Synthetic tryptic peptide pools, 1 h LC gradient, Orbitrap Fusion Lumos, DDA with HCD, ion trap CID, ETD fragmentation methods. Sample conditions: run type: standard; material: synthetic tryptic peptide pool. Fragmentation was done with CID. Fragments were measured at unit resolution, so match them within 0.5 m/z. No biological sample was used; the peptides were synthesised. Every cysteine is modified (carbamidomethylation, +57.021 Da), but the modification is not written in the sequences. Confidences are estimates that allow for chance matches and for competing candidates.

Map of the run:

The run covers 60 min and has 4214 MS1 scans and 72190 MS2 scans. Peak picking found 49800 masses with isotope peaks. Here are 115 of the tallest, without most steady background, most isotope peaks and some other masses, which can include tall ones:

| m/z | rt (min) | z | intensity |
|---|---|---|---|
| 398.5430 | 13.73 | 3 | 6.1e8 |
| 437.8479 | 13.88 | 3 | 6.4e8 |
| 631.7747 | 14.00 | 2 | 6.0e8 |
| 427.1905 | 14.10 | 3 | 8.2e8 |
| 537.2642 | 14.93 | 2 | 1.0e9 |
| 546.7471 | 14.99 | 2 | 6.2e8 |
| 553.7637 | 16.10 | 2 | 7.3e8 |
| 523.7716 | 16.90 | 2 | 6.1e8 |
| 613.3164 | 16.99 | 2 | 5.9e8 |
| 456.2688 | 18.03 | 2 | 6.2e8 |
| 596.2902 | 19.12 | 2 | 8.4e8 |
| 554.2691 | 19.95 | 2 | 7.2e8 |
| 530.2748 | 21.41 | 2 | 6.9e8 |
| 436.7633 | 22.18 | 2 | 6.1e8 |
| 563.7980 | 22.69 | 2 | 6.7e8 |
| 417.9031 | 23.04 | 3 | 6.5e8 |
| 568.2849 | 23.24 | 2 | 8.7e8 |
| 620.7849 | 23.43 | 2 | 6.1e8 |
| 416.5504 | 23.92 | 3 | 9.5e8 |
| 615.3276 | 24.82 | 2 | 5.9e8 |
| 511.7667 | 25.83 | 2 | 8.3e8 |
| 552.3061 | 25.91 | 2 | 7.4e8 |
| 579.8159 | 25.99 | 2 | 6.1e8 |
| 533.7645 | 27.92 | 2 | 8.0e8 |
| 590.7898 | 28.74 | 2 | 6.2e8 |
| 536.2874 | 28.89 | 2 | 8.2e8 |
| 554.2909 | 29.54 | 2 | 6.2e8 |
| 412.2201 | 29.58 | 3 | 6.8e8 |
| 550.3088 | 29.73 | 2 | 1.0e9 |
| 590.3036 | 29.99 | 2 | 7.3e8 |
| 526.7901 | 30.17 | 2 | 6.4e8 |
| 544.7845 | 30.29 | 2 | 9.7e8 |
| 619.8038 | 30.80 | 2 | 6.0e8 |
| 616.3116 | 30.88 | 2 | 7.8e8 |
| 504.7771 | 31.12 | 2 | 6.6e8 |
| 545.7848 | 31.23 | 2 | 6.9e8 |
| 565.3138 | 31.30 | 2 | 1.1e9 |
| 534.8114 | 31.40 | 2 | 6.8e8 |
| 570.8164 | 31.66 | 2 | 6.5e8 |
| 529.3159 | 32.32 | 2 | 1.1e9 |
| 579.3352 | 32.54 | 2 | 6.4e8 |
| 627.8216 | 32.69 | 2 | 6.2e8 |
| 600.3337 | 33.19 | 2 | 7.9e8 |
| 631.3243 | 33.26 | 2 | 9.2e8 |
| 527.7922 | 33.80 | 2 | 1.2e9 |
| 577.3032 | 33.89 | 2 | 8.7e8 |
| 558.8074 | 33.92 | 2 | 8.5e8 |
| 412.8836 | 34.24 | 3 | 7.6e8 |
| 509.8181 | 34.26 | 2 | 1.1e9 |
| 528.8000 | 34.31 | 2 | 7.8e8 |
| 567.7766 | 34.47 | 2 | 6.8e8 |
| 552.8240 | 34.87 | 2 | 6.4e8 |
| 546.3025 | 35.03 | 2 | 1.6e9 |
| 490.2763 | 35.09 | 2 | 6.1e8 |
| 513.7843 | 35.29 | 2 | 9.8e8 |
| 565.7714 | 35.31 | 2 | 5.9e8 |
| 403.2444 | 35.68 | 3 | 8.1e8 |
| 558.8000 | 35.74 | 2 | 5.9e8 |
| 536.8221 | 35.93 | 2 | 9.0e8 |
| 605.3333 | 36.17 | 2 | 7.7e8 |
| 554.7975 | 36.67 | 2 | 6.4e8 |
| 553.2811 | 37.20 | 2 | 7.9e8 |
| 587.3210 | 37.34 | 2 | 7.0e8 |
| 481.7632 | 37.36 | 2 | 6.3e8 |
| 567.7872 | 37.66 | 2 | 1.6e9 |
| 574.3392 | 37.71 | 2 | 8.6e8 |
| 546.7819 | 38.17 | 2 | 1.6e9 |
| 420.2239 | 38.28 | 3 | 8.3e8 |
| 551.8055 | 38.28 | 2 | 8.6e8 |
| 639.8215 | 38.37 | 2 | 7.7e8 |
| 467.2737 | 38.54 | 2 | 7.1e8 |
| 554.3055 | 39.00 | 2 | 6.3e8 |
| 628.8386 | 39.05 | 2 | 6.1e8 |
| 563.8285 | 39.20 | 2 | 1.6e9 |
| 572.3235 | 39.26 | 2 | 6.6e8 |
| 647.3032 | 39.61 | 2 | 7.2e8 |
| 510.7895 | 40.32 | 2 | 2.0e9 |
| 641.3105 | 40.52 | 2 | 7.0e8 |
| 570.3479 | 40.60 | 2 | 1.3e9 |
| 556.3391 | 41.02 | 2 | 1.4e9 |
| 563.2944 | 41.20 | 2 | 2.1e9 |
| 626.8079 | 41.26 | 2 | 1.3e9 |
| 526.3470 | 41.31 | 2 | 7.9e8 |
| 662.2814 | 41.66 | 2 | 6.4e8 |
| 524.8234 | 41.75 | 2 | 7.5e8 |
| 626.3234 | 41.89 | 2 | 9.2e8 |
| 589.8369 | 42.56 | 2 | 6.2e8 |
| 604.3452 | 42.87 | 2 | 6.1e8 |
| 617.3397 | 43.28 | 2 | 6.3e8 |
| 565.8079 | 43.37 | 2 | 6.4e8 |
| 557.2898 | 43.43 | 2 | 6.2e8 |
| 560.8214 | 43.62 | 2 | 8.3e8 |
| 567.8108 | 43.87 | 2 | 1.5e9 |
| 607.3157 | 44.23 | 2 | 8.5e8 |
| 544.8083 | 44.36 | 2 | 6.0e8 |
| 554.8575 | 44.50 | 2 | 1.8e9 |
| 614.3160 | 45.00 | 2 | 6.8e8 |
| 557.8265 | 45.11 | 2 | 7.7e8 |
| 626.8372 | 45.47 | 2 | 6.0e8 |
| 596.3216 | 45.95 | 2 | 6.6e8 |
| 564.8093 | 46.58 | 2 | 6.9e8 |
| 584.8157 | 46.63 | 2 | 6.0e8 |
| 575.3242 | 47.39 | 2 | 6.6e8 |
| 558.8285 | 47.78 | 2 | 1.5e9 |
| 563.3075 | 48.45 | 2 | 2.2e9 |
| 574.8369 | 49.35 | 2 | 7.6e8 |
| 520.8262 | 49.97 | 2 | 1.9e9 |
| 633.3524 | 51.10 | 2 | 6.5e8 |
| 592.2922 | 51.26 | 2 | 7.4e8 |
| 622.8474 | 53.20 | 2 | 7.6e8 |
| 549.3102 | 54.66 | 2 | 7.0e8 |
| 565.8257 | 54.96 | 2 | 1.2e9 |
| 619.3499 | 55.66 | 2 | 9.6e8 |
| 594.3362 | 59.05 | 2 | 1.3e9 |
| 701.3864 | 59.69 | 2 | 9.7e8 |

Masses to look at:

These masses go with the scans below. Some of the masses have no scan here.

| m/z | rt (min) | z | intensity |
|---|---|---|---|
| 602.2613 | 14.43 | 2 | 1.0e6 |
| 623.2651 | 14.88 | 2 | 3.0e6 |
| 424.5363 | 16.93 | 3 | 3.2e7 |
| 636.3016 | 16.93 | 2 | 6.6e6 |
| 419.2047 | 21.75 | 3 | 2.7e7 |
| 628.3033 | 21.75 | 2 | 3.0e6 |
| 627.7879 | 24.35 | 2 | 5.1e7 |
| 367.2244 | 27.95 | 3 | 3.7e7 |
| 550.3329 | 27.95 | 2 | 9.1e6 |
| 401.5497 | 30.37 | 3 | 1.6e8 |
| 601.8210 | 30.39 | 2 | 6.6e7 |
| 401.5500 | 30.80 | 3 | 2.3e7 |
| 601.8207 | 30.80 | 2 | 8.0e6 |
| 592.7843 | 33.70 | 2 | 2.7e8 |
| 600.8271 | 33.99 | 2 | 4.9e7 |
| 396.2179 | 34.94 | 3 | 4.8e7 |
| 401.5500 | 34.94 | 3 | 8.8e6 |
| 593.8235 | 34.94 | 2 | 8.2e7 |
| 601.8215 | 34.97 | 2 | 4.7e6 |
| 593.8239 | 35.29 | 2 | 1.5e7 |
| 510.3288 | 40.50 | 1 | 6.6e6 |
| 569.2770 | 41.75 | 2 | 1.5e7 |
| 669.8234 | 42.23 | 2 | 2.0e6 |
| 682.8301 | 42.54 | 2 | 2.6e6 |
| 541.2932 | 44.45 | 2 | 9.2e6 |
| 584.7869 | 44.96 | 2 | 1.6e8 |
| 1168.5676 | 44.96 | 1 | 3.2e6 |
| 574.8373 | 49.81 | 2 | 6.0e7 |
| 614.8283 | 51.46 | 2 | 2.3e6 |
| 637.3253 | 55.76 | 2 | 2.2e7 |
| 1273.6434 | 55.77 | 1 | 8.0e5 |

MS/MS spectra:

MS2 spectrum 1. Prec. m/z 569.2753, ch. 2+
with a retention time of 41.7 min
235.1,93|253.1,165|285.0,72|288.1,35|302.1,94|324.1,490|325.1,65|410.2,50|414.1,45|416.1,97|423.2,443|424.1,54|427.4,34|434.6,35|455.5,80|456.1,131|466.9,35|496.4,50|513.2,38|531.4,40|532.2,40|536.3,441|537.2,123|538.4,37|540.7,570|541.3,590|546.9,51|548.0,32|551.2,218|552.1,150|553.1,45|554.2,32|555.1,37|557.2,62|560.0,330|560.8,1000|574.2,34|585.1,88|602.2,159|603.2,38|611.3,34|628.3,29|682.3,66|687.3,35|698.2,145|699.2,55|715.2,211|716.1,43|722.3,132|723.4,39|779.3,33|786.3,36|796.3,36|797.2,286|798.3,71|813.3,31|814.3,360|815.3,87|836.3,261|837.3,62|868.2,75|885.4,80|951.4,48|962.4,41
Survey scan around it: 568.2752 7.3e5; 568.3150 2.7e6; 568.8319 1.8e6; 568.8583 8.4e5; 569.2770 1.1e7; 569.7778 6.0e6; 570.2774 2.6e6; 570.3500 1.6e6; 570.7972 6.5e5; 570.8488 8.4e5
Candidates:
* WDNWIVAPH (0.99)
Labelled peaks: 253.1 is y2 | 324.1 is y3 | 423.2 is y4 | 536.3 is y5 | 722.3 is y6 | 836.3 is y7 | 951.4 is y8 | 302.1 is b2 | 416.1 is b3 | 602.2 is b4 | 715.2 is b5 | 814.3 is b6 | 885.4 is b7 | 235.1 is y2-H2O | 585.1 is b4-NH3 | 698.2 is b5-NH3 | 796.3 is b6-H2O | 797.2 is b6-NH3 | 868.2 is b7-NH3 | 574.2 is a4 | 786.3 is a6 | 560.0 is parent-H2O++ | 424.1 is y4 iso1 | 537.2 is y5 iso1 | 603.2 is b4 iso1 | 699.2 is b5-NH3 iso1 | 716.1 is b5 iso1 | 723.4 is y6 iso1 | 798.3 is b6-NH3 iso1 | 815.3 is b6 iso1 | 837.3 is y7 iso1

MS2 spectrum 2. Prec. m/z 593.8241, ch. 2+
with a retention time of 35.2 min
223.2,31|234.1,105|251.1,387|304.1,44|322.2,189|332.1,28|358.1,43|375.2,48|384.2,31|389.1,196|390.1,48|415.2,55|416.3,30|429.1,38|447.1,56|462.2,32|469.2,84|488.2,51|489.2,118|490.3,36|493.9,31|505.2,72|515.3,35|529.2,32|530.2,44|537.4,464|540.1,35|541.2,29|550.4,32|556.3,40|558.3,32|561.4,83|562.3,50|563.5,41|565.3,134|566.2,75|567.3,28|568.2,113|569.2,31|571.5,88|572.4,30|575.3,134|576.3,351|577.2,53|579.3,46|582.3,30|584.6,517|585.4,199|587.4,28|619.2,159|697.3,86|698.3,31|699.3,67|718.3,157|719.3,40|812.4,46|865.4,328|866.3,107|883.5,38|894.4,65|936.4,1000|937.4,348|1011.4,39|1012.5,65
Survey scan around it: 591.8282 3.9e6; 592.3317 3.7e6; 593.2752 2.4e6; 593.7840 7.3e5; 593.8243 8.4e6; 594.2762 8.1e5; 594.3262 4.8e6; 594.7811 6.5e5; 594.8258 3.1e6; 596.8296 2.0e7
Candidates:
* IHAFVMLAER (0.99)
Labelled peaks: 375.2 is y3 | 488.2 is y4 | 619.2 is y5 | 718.3 is y6 | 865.4 is y7 | 936.4 is y8 | 537.4 is y9++ | 251.1 is b2 | 322.2 is b3 | 469.2 is b4 | 568.2 is b5 | 699.3 is b6 | 812.4 is b7 | 883.5 is b8 | 1012.5 is b9 | 358.1 is y3-NH3 | 234.1 is b2-NH3 | 584.6 is parent-H2O++ | 569.2 is b5 iso1 | 719.3 is y6 iso1 | 866.3 is y7 iso1 | 937.4 is y8 iso1

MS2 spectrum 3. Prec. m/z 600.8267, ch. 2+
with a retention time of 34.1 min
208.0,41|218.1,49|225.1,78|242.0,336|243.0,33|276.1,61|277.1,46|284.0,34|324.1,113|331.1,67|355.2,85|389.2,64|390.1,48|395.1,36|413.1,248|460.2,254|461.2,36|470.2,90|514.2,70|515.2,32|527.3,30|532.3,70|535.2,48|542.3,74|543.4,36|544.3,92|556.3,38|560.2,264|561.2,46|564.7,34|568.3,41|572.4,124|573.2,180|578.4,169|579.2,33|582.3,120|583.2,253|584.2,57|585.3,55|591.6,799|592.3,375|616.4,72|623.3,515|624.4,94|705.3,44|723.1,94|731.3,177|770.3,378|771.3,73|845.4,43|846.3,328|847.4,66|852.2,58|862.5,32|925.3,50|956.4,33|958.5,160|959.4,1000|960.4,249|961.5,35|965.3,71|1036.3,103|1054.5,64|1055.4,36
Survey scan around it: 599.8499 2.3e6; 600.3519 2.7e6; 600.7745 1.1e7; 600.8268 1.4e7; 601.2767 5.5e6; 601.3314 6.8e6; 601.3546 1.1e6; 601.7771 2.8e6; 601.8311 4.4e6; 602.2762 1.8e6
Candidates:
* LQLDN(+0.98)NIIEK (0.95)
Labelled peaks: 276.1 is y2 | 389.2 is y3 | 616.4 is y5 | 731.3 is y6 | 846.3 is y7 | 959.4 is y8 | 544.3 is y9++ | 242.0 is b2 | 355.2 is b3 | 470.2 is b4 | 925.3 is b8 | 1054.5 is b9 | 225.1 is b2-NH3 | 591.6 is parent-H2O++ | 847.4 is y7 iso1 | 960.4 is y8 iso1 | 1055.4 is b9 iso1

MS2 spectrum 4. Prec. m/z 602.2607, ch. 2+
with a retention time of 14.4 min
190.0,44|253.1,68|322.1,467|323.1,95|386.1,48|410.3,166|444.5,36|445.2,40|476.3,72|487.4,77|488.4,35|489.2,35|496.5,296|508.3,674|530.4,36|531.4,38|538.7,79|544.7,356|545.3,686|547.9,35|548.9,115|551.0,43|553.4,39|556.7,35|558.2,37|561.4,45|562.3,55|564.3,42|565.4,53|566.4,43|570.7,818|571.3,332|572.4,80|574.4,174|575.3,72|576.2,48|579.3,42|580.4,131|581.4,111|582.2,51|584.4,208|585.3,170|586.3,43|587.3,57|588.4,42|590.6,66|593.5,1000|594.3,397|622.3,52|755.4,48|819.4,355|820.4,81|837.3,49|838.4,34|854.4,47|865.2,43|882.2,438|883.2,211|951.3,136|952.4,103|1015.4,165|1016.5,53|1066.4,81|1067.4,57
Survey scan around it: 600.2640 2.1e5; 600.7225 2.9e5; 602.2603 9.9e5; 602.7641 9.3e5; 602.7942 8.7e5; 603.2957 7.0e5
Candidates:
* HDNSQGQDFR (0.99)
Labelled peaks: 322.1 is y2 | 837.3 is y7 | 951.3 is y8 | 476.3 is y8++ | 1066.4 is y9 | 253.1 is b2 | 882.2 is b8 | 410.3 is y7-H2O++ | 865.2 is b8-NH3 | 593.5 is parent-H2O++ | 883.2 is b8 iso1 | 952.4 is y8 iso1 | 1067.4 is y9 iso1

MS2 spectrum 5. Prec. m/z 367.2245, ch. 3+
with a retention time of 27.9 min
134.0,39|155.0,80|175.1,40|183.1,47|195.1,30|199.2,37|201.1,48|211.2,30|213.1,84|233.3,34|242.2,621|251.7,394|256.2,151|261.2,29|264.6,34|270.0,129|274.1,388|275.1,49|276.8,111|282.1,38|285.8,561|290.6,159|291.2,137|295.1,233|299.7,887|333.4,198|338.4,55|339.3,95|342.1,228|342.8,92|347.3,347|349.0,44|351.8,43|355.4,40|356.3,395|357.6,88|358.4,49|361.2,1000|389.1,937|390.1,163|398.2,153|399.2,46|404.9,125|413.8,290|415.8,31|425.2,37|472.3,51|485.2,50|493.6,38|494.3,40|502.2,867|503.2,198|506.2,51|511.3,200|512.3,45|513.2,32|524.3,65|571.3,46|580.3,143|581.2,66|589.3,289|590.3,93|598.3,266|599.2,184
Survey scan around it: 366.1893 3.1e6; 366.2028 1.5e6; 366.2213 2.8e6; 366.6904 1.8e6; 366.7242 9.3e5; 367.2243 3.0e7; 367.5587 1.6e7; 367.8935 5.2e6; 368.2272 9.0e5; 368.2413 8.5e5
Candidates:
* IRQLSLDVR (0.99)
Labelled peaks: 175.1 is y1 | 274.1 is y2 | 389.1 is y3 | 502.2 is y4 | 251.7 is y4++ | 589.3 is y5 | 295.1 is y5++ | 351.8 is y6++ | 415.8 is y7++ | 270.0 is b2 | 398.2 is b3 | 511.3 is b4 | 598.3 is b5 | 299.7 is b5++ | 356.3 is b6++ | 413.8 is b7++ | 342.8 is y6-H2O++ | 580.3 is b5-H2O | 290.6 is b5-H2O++ | 347.3 is b6-H2O++ | 404.9 is b7-H2O++ | 242.2 is a2 | 256.2 is b4++ or y2-H2O | 361.2 is parent-H2O+++ | 390.1 is y3 iso1 | 399.2 is b3 iso1 | 503.2 is y4 iso1 | 512.3 is b4 iso1 | 581.2 is b5-H2O iso1 | 590.3 is y5 iso1

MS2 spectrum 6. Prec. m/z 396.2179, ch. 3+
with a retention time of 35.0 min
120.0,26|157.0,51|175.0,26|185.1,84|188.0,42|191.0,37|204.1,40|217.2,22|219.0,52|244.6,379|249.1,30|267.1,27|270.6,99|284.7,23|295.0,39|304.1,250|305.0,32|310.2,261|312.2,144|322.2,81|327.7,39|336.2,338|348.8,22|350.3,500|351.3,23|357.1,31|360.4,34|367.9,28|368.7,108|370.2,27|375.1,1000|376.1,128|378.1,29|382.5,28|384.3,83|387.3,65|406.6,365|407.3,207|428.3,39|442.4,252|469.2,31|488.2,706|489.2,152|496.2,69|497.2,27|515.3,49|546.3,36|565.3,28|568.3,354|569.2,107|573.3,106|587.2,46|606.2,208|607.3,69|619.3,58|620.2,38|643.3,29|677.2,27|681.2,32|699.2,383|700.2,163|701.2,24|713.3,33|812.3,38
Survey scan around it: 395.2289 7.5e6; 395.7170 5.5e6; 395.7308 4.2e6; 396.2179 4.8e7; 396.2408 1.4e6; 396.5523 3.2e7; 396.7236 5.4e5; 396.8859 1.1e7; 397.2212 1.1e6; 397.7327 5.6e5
Same neutral mass as scan 2, at another charge and at about the same time. Shared peaks include scan 2's b3, b4, b5, b6, b7, y3, y4 and y5.
Candidates:
* IHAFVMLAER (0.99)
Labelled peaks: 175.0 is y1 | 304.1 is y2 | 375.1 is y3 | 488.2 is y4 | 244.6 is y4++ | 619.3 is y5 | 310.2 is y5++ | 322.2 is b3 | 469.2 is b4 | 568.3 is b5 | 284.7 is b5++ | 699.2 is b6 | 350.3 is b6++ | 812.3 is b7 | 406.6 is b7++ | 442.4 is b8++ | 157.0 is y1-H2O | 357.1 is y3-H2O | 120.0 is F immonium | 376.1 is y3 iso1 | 489.2 is y4 iso1 | 569.2 is b5 iso1 | 700.2 is b6 iso1

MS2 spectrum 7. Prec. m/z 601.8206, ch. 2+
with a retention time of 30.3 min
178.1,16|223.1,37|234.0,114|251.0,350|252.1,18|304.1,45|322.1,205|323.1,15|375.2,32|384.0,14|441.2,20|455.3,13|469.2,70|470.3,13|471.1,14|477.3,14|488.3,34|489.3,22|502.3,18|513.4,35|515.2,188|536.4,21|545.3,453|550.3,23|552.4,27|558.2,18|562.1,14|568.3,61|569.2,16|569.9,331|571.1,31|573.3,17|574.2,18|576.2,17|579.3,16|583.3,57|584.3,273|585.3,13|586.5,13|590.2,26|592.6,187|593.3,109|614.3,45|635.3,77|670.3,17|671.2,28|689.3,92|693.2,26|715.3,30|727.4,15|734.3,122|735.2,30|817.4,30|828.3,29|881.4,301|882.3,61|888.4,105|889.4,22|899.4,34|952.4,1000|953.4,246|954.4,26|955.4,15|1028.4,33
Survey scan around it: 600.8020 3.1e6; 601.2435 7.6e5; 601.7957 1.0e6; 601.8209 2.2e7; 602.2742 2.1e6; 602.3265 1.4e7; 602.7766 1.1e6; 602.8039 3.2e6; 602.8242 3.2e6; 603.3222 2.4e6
Relative to scan 2, the neutral mass is about 15.99 Da heavier. Shared peaks include that scan's b2, b3, b4, b5, y3 and y4. Shifted by that mass: that scan's b6 to 715.3, b7 to 828.3, b8 to 899.4, b9 to 1028.4, y5 to 635.3.
Candidates:
* IHAFVM(+15.99)LAER (0.99)
Labelled peaks: 375.2 is y3 | 488.3 is y4 | 635.3 is y5 | 734.3 is y6 | 881.4 is y7 | 952.4 is y8 | 545.3 is y9++ | 251.0 is b2 | 322.1 is b3 | 469.2 is b4 | 568.3 is b5 | 715.3 is b6 | 828.3 is b7 | 899.4 is b8 | 1028.4 is b9 | 515.2 is b9++ | 234.0 is b2-NH3 | 550.3 is b5-H2O | 223.1 is a2 | 592.6 is parent-H2O++ | 470.3 is b4 iso1 | 569.2 is b5 iso1 | 735.2 is y6 iso1 | 882.3 is y7 iso1 | 953.4 is y8 iso1

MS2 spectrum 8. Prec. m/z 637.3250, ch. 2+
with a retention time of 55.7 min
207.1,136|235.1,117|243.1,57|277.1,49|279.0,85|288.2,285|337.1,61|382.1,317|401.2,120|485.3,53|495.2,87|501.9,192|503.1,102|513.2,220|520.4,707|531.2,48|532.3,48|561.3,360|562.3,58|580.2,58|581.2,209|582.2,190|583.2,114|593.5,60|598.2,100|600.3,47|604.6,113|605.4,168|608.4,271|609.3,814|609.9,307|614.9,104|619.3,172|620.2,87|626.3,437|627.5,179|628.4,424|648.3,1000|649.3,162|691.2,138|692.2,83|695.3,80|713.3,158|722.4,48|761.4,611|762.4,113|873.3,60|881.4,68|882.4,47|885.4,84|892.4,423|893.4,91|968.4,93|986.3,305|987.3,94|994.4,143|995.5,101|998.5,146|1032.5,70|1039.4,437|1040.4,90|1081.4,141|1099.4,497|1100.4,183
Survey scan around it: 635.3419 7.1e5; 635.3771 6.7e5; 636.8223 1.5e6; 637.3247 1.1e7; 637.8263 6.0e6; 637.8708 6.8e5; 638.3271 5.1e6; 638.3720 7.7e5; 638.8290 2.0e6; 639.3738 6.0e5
Candidates:
* SFFMLSCLIR (0.99)
Labelled peaks: 288.2 is y2 | 401.2 is y3 | 561.3 is y4 | 648.3 is y5 | 761.4 is y6 | 892.4 is y7 | 1039.4 is y8 | 520.4 is y8++ | 235.1 is b2 | 382.1 is b3 | 513.2 is b4 | 626.3 is b5 | 713.3 is b6 | 873.3 is b7 | 986.3 is b8 | 1099.4 is b9 | 495.2 is b4-H2O | 695.3 is b6-H2O | 968.4 is b8-H2O | 1081.4 is b9-H2O | 207.1 is a2 | 485.3 is a4 | 598.2 is a5 | 628.4 is parent-H2O++ | 562.3 is y4 iso1 | 649.3 is y5 iso1 | 762.4 is y6 iso1 | 893.4 is y7 iso1 | 987.3 is b8 iso1 | 1040.4 is y8 iso1 | 1100.4 is b9 iso1

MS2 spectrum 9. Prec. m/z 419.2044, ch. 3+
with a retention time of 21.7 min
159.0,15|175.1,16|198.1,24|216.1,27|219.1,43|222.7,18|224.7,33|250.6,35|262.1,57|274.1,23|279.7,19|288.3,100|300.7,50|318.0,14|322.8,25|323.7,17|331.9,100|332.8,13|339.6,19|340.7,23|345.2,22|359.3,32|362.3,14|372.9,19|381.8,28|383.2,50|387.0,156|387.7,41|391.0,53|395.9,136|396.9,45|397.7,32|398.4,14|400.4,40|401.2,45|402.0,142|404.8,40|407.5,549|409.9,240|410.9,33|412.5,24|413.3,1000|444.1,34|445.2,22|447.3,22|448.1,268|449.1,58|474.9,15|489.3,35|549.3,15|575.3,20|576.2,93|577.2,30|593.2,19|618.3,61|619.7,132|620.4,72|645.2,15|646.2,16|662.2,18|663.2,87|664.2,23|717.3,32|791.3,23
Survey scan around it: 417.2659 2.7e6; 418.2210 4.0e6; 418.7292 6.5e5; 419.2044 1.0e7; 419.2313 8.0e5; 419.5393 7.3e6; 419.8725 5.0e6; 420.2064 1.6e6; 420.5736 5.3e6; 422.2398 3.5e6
Candidates:
* QPHVMSQWSR (0.99)
Labelled peaks: 262.1 is y2 | 448.1 is y3 | 576.2 is y4 | 663.2 is y5 | 447.3 is y7++ | 340.7 is b6++ | 404.8 is b7++ | 345.2 is b3-H2O | 444.1 is b4-H2O | 288.3 is b5-H2O++ | 198.1 is a2 | 331.9 is b6-H2O++ or y5++ | 413.3 is parent-H2O+++ | 449.1 is y3 iso1 | 577.2 is y4 iso1 | 664.2 is y5 iso1

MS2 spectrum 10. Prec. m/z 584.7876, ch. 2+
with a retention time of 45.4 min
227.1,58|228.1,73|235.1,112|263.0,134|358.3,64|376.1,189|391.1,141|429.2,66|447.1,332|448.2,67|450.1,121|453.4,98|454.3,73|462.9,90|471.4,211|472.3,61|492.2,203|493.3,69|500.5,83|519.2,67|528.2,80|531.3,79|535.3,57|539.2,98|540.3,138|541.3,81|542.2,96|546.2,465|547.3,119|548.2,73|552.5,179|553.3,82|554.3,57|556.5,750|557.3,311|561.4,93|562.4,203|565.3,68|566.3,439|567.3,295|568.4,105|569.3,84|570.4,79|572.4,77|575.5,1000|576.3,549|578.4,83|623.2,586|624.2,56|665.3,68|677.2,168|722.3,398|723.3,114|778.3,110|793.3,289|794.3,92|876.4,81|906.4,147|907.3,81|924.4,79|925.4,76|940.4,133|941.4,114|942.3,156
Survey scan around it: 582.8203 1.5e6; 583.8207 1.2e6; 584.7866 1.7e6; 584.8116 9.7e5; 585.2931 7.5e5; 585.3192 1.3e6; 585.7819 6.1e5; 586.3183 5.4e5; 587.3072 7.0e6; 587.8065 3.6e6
Candidates:
* DFLAVMTDTR (0.99)
Labelled peaks: 391.1 is y3 | 492.2 is y4 | 623.2 is y5 | 722.3 is y6 | 793.3 is y7 | 906.4 is y8 | 263.0 is b2 | 376.1 is b3 | 447.1 is b4 | 546.2 is b5 | 677.2 is b6 | 778.3 is b7 | 429.2 is b4-H2O | 528.2 is b5-H2O | 235.1 is a2 | 575.5 is parent-H2O++ | 448.2 is b4 iso1 | 493.3 is y4 iso1 | 547.3 is b5 iso1 | 624.2 is y5 iso1 | 723.3 is y6 iso1 | 794.3 is y7 iso1 | 907.3 is y8 iso1

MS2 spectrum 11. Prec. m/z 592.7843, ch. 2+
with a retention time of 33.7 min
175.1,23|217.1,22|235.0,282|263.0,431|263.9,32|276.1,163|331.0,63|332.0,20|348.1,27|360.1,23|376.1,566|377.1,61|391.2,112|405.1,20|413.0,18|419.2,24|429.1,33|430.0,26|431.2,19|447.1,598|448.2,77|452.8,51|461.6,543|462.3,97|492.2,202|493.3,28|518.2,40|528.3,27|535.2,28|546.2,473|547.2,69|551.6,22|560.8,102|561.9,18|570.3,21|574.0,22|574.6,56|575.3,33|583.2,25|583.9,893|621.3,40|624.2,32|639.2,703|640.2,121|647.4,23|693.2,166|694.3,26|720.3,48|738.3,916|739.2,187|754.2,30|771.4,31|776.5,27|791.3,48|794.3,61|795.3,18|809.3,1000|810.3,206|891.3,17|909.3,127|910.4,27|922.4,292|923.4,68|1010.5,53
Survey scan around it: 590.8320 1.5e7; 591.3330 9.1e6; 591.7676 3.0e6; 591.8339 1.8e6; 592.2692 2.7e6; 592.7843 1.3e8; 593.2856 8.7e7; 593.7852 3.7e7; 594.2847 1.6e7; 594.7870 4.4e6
Compared with scan 10, this peptide measures about 15.99 Da heavier. Recurring here: scan 10's b2, b3, b4, b5, y3 and y4. Shifted by that mass: that scan's b6 to 693.2, b7 to 794.3, y5 to 639.2, y6 to 738.3, y7 to 809.3.
Candidates:
* DFLAVM(+15.99)TDTR (0.99)
Labelled peaks: 175.1 is y1 | 276.1 is y2 | 391.2 is y3 | 492.2 is y4 | 639.2 is y5 | 738.3 is y6 | 809.3 is y7 | 922.4 is y8 | 461.6 is y8++ | 535.2 is y9++ | 263.0 is b2 | 376.1 is b3 | 447.1 is b4 | 546.2 is b5 | 693.2 is b6 | 794.3 is b7 | 909.3 is b8 | 1010.5 is b9 | 720.3 is y6-H2O | 791.3 is y7-H2O | 429.1 is b4-H2O | 528.3 is b5-H2O | 891.3 is b8-H2O | 235.0 is a2 | 348.1 is a3 | 419.2 is a4 | 518.2 is a5 | 583.9 is parent-H2O++ | 377.1 is b3 iso1 | 448.2 is b4 iso1 | 493.3 is y4 iso1 | 547.2 is b5 iso1 | 640.2 is y5 iso1 | 694.3 is b6 iso1 | 739.2 is y6 iso1 | 795.3 is b7 iso1 | 810.3 is y7 iso1 | 910.4 is b8 iso1 | 923.4 is y8 iso1

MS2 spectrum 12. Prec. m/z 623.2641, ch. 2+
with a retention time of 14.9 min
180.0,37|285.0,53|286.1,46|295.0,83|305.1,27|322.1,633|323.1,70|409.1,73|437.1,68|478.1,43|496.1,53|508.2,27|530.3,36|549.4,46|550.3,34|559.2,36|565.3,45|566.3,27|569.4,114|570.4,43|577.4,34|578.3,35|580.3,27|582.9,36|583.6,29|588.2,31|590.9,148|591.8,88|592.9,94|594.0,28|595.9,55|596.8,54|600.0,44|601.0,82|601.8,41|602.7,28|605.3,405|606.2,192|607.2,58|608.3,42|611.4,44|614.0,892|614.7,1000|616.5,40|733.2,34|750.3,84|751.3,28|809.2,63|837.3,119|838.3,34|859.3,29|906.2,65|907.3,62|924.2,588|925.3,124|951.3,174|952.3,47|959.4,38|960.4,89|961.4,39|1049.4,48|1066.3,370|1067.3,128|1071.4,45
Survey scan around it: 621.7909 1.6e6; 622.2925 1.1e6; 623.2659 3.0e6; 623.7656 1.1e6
Compared with scan 4, the neutral mass is about 42.01 Da heavier. The peaks in common include that scan's y2, y7, y8 and y9. Shifted by that mass: that scan's b2 to 295.0, b8 to 924.2.
Candidates:
* (+42.01)-HDNSQGQDFR (0.85)
Labelled peaks: 322.1 is y2 | 437.1 is y3 | 565.3 is y4 | 750.3 is y6 | 837.3 is y7 | 951.3 is y8 | 1066.3 is y9 | 180.0 is b1 | 295.0 is b2 | 409.1 is b3 | 496.1 is b4 | 809.2 is b7 | 924.2 is b8 | 1071.4 is b9 | 305.1 is y2-NH3 | 733.2 is y6-NH3 | 1049.4 is y9-NH3 | 478.1 is b4-H2O | 906.2 is b8-H2O | 614.0 is parent-H2O++ | 751.3 is y6 iso1 | 838.3 is y7 iso1 | 925.3 is b8 iso1 | 952.3 is y8 iso1 | 1067.3 is y9 iso1

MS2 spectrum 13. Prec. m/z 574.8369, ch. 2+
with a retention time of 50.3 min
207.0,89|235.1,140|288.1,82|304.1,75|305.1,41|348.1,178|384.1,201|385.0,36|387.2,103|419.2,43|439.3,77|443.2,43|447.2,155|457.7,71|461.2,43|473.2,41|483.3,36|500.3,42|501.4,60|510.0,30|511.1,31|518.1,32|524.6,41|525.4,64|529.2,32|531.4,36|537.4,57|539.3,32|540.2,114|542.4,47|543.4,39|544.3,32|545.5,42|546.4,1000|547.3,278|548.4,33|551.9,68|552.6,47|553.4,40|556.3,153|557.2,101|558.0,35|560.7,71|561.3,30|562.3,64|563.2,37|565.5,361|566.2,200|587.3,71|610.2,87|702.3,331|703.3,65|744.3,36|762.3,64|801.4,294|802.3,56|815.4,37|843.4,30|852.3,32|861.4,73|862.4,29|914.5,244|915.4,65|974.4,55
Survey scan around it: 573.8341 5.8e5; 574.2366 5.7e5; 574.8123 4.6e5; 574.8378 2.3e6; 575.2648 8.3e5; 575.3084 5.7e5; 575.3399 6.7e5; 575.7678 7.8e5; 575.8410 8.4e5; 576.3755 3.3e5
Candidates:
* SFLVDSLVLR (0.99)
Labelled peaks: 288.1 is y2 | 387.2 is y3 | 500.3 is y4 | 587.3 is y5 | 702.3 is y6 | 801.4 is y7 | 914.5 is y8 | 457.7 is y8++ | 235.1 is b2 | 348.1 is b3 | 447.2 is b4 | 562.3 is b5 | 762.3 is b7 | 861.4 is b8 | 974.4 is b9 | 483.3 is y4-NH3 | 744.3 is b7-H2O | 843.4 is b8-H2O | 207.0 is a2 | 419.2 is a4 | 565.5 is parent-H2O++ | 703.3 is y6 iso1 | 802.3 is y7 iso1 | 862.4 is b8 iso1 | 915.4 is y8 iso1

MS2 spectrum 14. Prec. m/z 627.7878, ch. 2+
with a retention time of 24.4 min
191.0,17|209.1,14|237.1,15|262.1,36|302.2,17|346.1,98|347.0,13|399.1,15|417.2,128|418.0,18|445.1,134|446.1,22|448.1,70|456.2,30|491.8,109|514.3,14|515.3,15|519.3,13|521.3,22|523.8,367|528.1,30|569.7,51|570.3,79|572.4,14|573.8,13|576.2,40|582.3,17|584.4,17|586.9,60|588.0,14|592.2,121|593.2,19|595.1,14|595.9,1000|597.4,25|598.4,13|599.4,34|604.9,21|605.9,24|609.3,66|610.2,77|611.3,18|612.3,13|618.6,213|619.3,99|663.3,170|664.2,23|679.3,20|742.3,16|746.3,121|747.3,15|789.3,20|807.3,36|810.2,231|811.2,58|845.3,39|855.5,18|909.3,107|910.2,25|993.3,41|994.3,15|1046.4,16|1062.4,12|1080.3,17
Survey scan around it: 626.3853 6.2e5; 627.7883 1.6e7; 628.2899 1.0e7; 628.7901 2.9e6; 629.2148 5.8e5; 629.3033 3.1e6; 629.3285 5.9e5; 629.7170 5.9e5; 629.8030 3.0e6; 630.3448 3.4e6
Compared with scan 9, the neutral mass is about 1.03 Da lighter. Recurring here: that scan's y2, y3, y4 and y5.
Candidates:
* (-17.03)-QPHVM(+15.99)SQWSR (0.99)
Labelled peaks: 262.1 is y2 | 448.1 is y3 | 576.2 is y4 | 663.3 is y5 | 810.2 is y6 | 909.3 is y7 | 523.8 is y8++ | 346.1 is b3 | 445.1 is b4 | 592.2 is b5 | 679.3 is b6 | 807.3 is b7 | 993.3 is b8 | 417.2 is a4 | 618.6 is parent-H2O++ | 446.1 is b4 iso1 | 593.2 is b5 iso1 | 664.2 is y5 iso1 | 811.2 is y6 iso1 | 910.2 is y7 iso1 | 994.3 is b8 iso1

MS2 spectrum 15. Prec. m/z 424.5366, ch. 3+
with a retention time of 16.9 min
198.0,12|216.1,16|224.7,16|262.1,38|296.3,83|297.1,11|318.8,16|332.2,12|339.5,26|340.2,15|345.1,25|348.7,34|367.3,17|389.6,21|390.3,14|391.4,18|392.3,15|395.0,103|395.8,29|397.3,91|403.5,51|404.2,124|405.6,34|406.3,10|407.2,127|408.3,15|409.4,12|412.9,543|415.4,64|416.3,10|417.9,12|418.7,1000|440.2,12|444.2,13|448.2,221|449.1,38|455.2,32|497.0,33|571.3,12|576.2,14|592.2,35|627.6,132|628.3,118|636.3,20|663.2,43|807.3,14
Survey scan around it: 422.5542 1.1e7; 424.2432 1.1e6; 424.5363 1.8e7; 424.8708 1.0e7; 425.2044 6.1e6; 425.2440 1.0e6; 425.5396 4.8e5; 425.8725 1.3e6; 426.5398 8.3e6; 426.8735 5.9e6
Compared with scan 9, the neutral mass is about 16.00 Da heavier. Shared peaks include that scan's y2, y3 and y5. Moved by the same mass, divided by the ion's charge: scan 9's b6++ to 348.7, b7++ to 412.9, y7++ to 455.2.
Candidates:
* QPHVM(+15.99)SQWSR (0.99)
Labelled peaks: 262.1 is y2 | 448.2 is y3 | 663.2 is y5 | 405.6 is y6++ | 455.2 is y7++ | 348.7 is b6++ | 412.9 is b7++ | 345.1 is b3-H2O | 592.2 is b5-NH3 | 296.3 is b5-H2O++ | 418.7 is parent-H2O+++ | 449.1 is y3 iso1

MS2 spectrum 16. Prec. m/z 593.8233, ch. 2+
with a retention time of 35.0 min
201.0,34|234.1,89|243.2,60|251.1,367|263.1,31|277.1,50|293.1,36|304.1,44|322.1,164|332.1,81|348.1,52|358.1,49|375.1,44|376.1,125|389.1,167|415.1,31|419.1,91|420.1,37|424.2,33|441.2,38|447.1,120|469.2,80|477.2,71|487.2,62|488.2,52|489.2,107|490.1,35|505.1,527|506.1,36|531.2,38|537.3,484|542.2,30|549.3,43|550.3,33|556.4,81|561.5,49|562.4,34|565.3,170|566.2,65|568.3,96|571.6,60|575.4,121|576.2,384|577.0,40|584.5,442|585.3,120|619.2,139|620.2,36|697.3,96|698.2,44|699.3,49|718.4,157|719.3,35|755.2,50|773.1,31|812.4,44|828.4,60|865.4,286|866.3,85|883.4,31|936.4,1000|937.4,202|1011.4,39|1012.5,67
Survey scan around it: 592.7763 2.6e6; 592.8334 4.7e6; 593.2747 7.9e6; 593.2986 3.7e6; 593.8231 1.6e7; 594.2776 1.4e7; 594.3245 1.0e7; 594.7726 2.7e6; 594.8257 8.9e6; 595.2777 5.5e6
The same neutral mass as scan 6, in a different charge state and at about the same time. Recurring here: scan 6's b3, b4, b5, b6, b7, y3, y4 and y5.
Candidates:
* IHAFVMLAER (0.99)
Labelled peaks: 375.1 is y3 | 488.2 is y4 | 619.2 is y5 | 718.4 is y6 | 865.4 is y7 | 936.4 is y8 | 537.3 is y9++ | 251.1 is b2 | 322.1 is b3 | 469.2 is b4 | 568.3 is b5 | 699.3 is b6 | 812.4 is b7 | 883.4 is b8 | 1012.5 is b9 | 358.1 is y3-NH3 | 234.1 is b2-NH3 | 441.2 is a4 | 584.5 is parent-H2O++ | 620.2 is y5 iso1 | 719.3 is y6 iso1 | 866.3 is y7 iso1 | 937.4 is y8 iso1

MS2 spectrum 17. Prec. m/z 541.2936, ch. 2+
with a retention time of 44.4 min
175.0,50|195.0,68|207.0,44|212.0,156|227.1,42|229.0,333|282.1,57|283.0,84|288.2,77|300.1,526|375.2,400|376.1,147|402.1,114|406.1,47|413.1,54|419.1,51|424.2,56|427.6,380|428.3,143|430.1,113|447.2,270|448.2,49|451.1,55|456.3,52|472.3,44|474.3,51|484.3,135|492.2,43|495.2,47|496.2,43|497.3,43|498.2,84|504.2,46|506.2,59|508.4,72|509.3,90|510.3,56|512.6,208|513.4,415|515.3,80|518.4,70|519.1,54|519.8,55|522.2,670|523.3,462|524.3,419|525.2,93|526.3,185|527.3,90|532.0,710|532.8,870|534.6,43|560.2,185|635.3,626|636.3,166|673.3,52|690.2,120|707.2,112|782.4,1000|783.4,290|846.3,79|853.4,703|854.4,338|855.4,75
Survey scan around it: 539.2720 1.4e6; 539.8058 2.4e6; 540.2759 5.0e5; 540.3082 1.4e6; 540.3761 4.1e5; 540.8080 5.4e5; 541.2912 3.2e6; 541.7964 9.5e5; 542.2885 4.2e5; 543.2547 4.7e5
Candidates:
* NNAFLFSIR (0.99)
Labelled peaks: 175.0 is y1 | 288.2 is y2 | 375.2 is y3 | 522.2 is y4 | 635.3 is y5 | 782.4 is y6 | 853.4 is y7 | 484.3 is y8++ | 229.0 is b2 | 300.1 is b3 | 447.2 is b4 | 560.2 is b5 | 707.2 is b6 | 504.2 is y4-H2O | 212.0 is b2-NH3 | 282.1 is b3-H2O | 283.0 is b3-NH3 | 430.1 is b4-NH3 | 690.2 is b6-NH3 | 419.1 is a4 | 532.0 is parent-H2O++ | 376.1 is y3 iso1 | 448.2 is b4 iso1 | 636.3 is y5 iso1 | 783.4 is y6 iso1 | 854.4 is y7 iso1

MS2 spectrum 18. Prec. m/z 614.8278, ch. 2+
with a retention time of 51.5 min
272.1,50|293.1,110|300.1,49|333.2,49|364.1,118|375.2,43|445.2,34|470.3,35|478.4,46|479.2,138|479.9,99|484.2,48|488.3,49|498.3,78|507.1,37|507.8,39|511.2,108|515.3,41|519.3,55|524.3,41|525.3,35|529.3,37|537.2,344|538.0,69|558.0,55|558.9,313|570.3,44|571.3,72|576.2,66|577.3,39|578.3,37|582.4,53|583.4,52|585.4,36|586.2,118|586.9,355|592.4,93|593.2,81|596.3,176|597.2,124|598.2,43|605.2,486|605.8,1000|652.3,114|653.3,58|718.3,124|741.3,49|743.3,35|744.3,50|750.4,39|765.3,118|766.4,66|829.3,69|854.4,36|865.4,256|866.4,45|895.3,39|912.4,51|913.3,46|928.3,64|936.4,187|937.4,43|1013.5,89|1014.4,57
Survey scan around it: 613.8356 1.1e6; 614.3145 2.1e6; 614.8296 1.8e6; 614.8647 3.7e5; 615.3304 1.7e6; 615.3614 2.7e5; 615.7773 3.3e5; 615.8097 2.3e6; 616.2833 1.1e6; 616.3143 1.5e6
Against scan 2, the neutral mass is about 42.01 Da heavier. Recurring here: scan 2's y3, y4, y6, y7, y8 and y9++. Moved by the same mass: scan 2's b2 to 293.1, b3 to 364.1, b4 to 511.2, b6 to 741.3, b7 to 854.4.
Candidates:
* (+42.01)-IHAFVMLAER (0.85)
Labelled peaks: 375.2 is y3 | 488.3 is y4 | 718.3 is y6 | 865.4 is y7 | 936.4 is y8 | 537.2 is y9++ | 293.1 is b2 | 364.1 is b3 | 511.2 is b4 | 741.3 is b6 | 854.4 is b7 | 470.3 is y4-H2O | 592.4 is b5-H2O | 605.8 is parent-H2O++ | 866.4 is y7 iso1 | 937.4 is y8 iso1

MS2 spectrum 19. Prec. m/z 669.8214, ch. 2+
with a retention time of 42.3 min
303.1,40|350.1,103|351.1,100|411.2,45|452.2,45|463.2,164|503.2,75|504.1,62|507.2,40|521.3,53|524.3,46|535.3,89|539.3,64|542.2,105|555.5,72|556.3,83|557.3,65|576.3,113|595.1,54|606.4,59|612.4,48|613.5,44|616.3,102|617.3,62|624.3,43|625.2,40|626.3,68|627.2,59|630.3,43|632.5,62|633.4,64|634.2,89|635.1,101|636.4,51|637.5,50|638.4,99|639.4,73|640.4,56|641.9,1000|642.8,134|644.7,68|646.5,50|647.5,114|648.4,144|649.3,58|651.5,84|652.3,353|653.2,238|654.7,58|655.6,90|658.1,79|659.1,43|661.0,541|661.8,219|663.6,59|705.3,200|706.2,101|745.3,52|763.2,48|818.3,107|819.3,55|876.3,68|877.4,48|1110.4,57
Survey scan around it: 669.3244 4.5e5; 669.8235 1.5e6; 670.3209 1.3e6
Candidates:
* EVYEIELCQR (0.99)
Labelled peaks: 303.1 is y2 | 463.2 is y3 | 576.3 is y4 | 705.3 is y5 | 818.3 is y6 | 1110.4 is y8 | 521.3 is b4 | 634.2 is b5 | 763.2 is b6 | 876.3 is b7 | 503.2 is b4-H2O | 616.3 is b5-H2O | 745.3 is b6-H2O | 661.0 is parent-H2O++ | 706.2 is y5 iso1 | 819.3 is y6 iso1 | 877.4 is b7 iso1

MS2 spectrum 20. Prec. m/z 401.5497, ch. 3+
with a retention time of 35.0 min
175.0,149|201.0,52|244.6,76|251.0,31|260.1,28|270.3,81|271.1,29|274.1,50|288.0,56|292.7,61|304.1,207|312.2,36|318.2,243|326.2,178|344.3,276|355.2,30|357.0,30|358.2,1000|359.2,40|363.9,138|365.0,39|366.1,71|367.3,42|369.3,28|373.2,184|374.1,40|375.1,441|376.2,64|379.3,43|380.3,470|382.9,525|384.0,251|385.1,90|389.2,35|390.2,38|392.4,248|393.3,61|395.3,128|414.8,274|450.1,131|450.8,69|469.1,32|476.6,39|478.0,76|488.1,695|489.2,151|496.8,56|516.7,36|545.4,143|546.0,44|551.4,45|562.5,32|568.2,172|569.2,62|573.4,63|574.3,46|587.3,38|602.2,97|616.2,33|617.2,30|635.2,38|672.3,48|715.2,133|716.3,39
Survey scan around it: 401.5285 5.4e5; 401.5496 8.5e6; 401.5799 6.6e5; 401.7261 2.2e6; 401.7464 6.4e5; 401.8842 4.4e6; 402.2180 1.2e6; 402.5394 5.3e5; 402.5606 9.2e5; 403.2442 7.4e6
The same neutral mass as scan 7, at another charge, but 5 min later. The peaks in common include scan 7's b2, b4, b5, b6, y3, y4, y5 and y9++.
Candidates:
* IHAFVM(+15.99)LAER (0.99)
Labelled peaks: 175.0 is y1 | 304.1 is y2 | 375.1 is y3 | 488.1 is y4 | 635.2 is y5 | 318.2 is y5++ | 476.6 is y8++ | 545.4 is y9++ | 363.9 is y9+++ | 251.0 is b2 | 469.1 is b4 | 568.2 is b5 | 715.2 is b6 | 358.2 is b6++ | 414.8 is b7++ | 450.1 is b8++ | 376.2 is y3 iso1 | 489.2 is y4 iso1 | 569.2 is b5 iso1

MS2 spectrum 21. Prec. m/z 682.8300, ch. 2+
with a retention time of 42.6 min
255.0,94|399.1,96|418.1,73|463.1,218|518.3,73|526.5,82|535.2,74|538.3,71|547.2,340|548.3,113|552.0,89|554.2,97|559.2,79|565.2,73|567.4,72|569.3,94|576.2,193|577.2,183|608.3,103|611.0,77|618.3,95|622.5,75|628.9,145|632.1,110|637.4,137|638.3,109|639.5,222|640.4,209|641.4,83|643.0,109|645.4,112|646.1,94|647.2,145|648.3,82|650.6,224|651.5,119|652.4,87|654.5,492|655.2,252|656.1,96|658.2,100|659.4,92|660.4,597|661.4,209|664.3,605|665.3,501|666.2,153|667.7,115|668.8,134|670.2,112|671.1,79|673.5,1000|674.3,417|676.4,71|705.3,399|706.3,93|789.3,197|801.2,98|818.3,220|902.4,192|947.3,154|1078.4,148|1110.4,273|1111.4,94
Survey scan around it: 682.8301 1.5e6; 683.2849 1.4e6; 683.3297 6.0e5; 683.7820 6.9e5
Relative to scan 19, this peptide measures about 26.02 Da heavier. Shared peaks include scan 19's y3, y4, y5, y6 and y8. Moved by the same mass: scan 19's b4 to 547.2, b5 to 660.4, b6 to 789.3, b7 to 902.4.
Candidates:
* (+26.02)-EVYEIELCQR (0.85)
Labelled peaks: 463.1 is y3 | 576.2 is y4 | 705.3 is y5 | 818.3 is y6 | 947.3 is y7 | 1110.4 is y8 | 255.0 is b2 | 418.1 is b3 | 547.2 is b4 | 660.4 is b5 | 789.3 is b6 | 902.4 is b7 | 559.2 is y4-NH3 | 673.5 is parent-H2O++ | 548.3 is b4 iso1 | 661.4 is b5 iso1 | 706.3 is y5 iso1 | 1111.4 is y8 iso1

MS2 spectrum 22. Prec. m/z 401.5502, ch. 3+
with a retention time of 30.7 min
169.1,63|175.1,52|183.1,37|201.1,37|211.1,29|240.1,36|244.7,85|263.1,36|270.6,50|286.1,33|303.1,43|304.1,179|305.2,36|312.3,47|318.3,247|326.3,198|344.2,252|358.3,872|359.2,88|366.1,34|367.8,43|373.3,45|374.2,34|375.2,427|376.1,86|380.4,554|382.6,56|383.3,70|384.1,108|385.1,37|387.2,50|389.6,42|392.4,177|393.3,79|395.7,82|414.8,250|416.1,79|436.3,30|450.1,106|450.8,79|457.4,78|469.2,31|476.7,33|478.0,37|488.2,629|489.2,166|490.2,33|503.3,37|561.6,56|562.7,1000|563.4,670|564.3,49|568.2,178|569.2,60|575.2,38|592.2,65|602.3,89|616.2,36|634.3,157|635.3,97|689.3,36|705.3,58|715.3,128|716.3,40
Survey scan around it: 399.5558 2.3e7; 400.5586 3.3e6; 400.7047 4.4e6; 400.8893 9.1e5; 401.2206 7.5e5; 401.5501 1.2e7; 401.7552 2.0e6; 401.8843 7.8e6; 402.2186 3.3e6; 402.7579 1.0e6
Same precursor as scan 20, but 4 min earlier. Recurring here: that scan's b7++, b8++, y1, y2, y3, y4, y5++ and y8++.
Candidates:
* IHAFVM(+15.99)LAER (0.99)
Labelled peaks: 175.1 is y1 | 304.1 is y2 | 375.2 is y3 | 488.2 is y4 | 244.7 is y4++ | 318.3 is y5++ | 367.8 is y6++ | 476.7 is y8++ | 469.2 is b4 | 568.2 is b5 | 715.3 is b6 | 358.3 is b6++ | 414.8 is b7++ | 450.1 is b8++ | 286.1 is y2-H2O | 395.7 is parent-H2O+++ | 376.1 is y3 iso1 | 489.2 is y4 iso1 | 569.2 is b5 iso1

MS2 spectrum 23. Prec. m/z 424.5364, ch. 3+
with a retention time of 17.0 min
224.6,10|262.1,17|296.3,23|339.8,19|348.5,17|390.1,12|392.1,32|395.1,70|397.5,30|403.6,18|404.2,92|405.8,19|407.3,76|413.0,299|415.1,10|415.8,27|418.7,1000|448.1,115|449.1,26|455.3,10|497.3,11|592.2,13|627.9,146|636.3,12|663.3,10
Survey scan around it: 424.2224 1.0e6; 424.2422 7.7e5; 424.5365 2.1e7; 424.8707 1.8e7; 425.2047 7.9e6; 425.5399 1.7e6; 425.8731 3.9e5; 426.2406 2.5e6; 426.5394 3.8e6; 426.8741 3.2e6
Candidates:
* QPHVM(+15.99)SQWSR (0.99)
Labelled peaks: 448.1 is y3 | 413.0 is b7++ | 296.3 is b5-H2O++ | 418.7 is parent-H2O+++ | 449.1 is y3 iso1

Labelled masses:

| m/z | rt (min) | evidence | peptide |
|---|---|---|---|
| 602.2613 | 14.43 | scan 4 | HDNSQGQDFR |
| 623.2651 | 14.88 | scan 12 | (+42.01)-HDNSQGQDFR |
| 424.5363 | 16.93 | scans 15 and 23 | QPHVM(+15.99)SQWSR |
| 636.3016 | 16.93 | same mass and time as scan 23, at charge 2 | QPHVM(+15.99)SQWSR |
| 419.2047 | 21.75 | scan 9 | QPHVMSQWSR |
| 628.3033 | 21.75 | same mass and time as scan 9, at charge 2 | QPHVMSQWSR |
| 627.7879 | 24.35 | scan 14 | (-17.03)-QPHVM(+15.99)SQWSR |
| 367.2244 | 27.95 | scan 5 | IRQLSLDVR |
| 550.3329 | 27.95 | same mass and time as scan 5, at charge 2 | IRQLSLDVR |
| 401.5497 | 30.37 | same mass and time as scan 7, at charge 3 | IHAFVM(+15.99)LAER |
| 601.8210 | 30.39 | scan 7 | IHAFVM(+15.99)LAER |
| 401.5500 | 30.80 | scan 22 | IHAFVM(+15.99)LAER |
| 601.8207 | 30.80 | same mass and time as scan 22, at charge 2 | IHAFVM(+15.99)LAER |
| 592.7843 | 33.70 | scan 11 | DFLAVM(+15.99)TDTR |
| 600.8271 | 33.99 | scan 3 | LQLDN(+0.98)NIIEK |
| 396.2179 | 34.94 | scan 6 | IHAFVMLAER |
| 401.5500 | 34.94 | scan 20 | IHAFVM(+15.99)LAER |
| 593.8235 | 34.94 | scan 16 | IHAFVMLAER |
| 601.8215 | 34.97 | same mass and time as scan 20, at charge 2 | IHAFVM(+15.99)LAER |
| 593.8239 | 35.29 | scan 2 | IHAFVMLAER |
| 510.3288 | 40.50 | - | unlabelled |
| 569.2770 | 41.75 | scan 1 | WDNWIVAPH |
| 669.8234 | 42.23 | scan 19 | EVYEIELCQR |
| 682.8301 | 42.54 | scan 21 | (+26.02)-EVYEIELCQR |
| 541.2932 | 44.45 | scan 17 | NNAFLFSIR |
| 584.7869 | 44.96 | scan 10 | DFLAVMTDTR |
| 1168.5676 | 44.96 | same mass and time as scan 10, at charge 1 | DFLAVMTDTR |
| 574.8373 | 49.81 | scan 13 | SFLVDSLVLR |
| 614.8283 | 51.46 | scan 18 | (+42.01)-IHAFVMLAER |
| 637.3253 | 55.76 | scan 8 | SFFMLSCLIR |
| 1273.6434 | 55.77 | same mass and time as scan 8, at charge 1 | SFFMLSCLIR |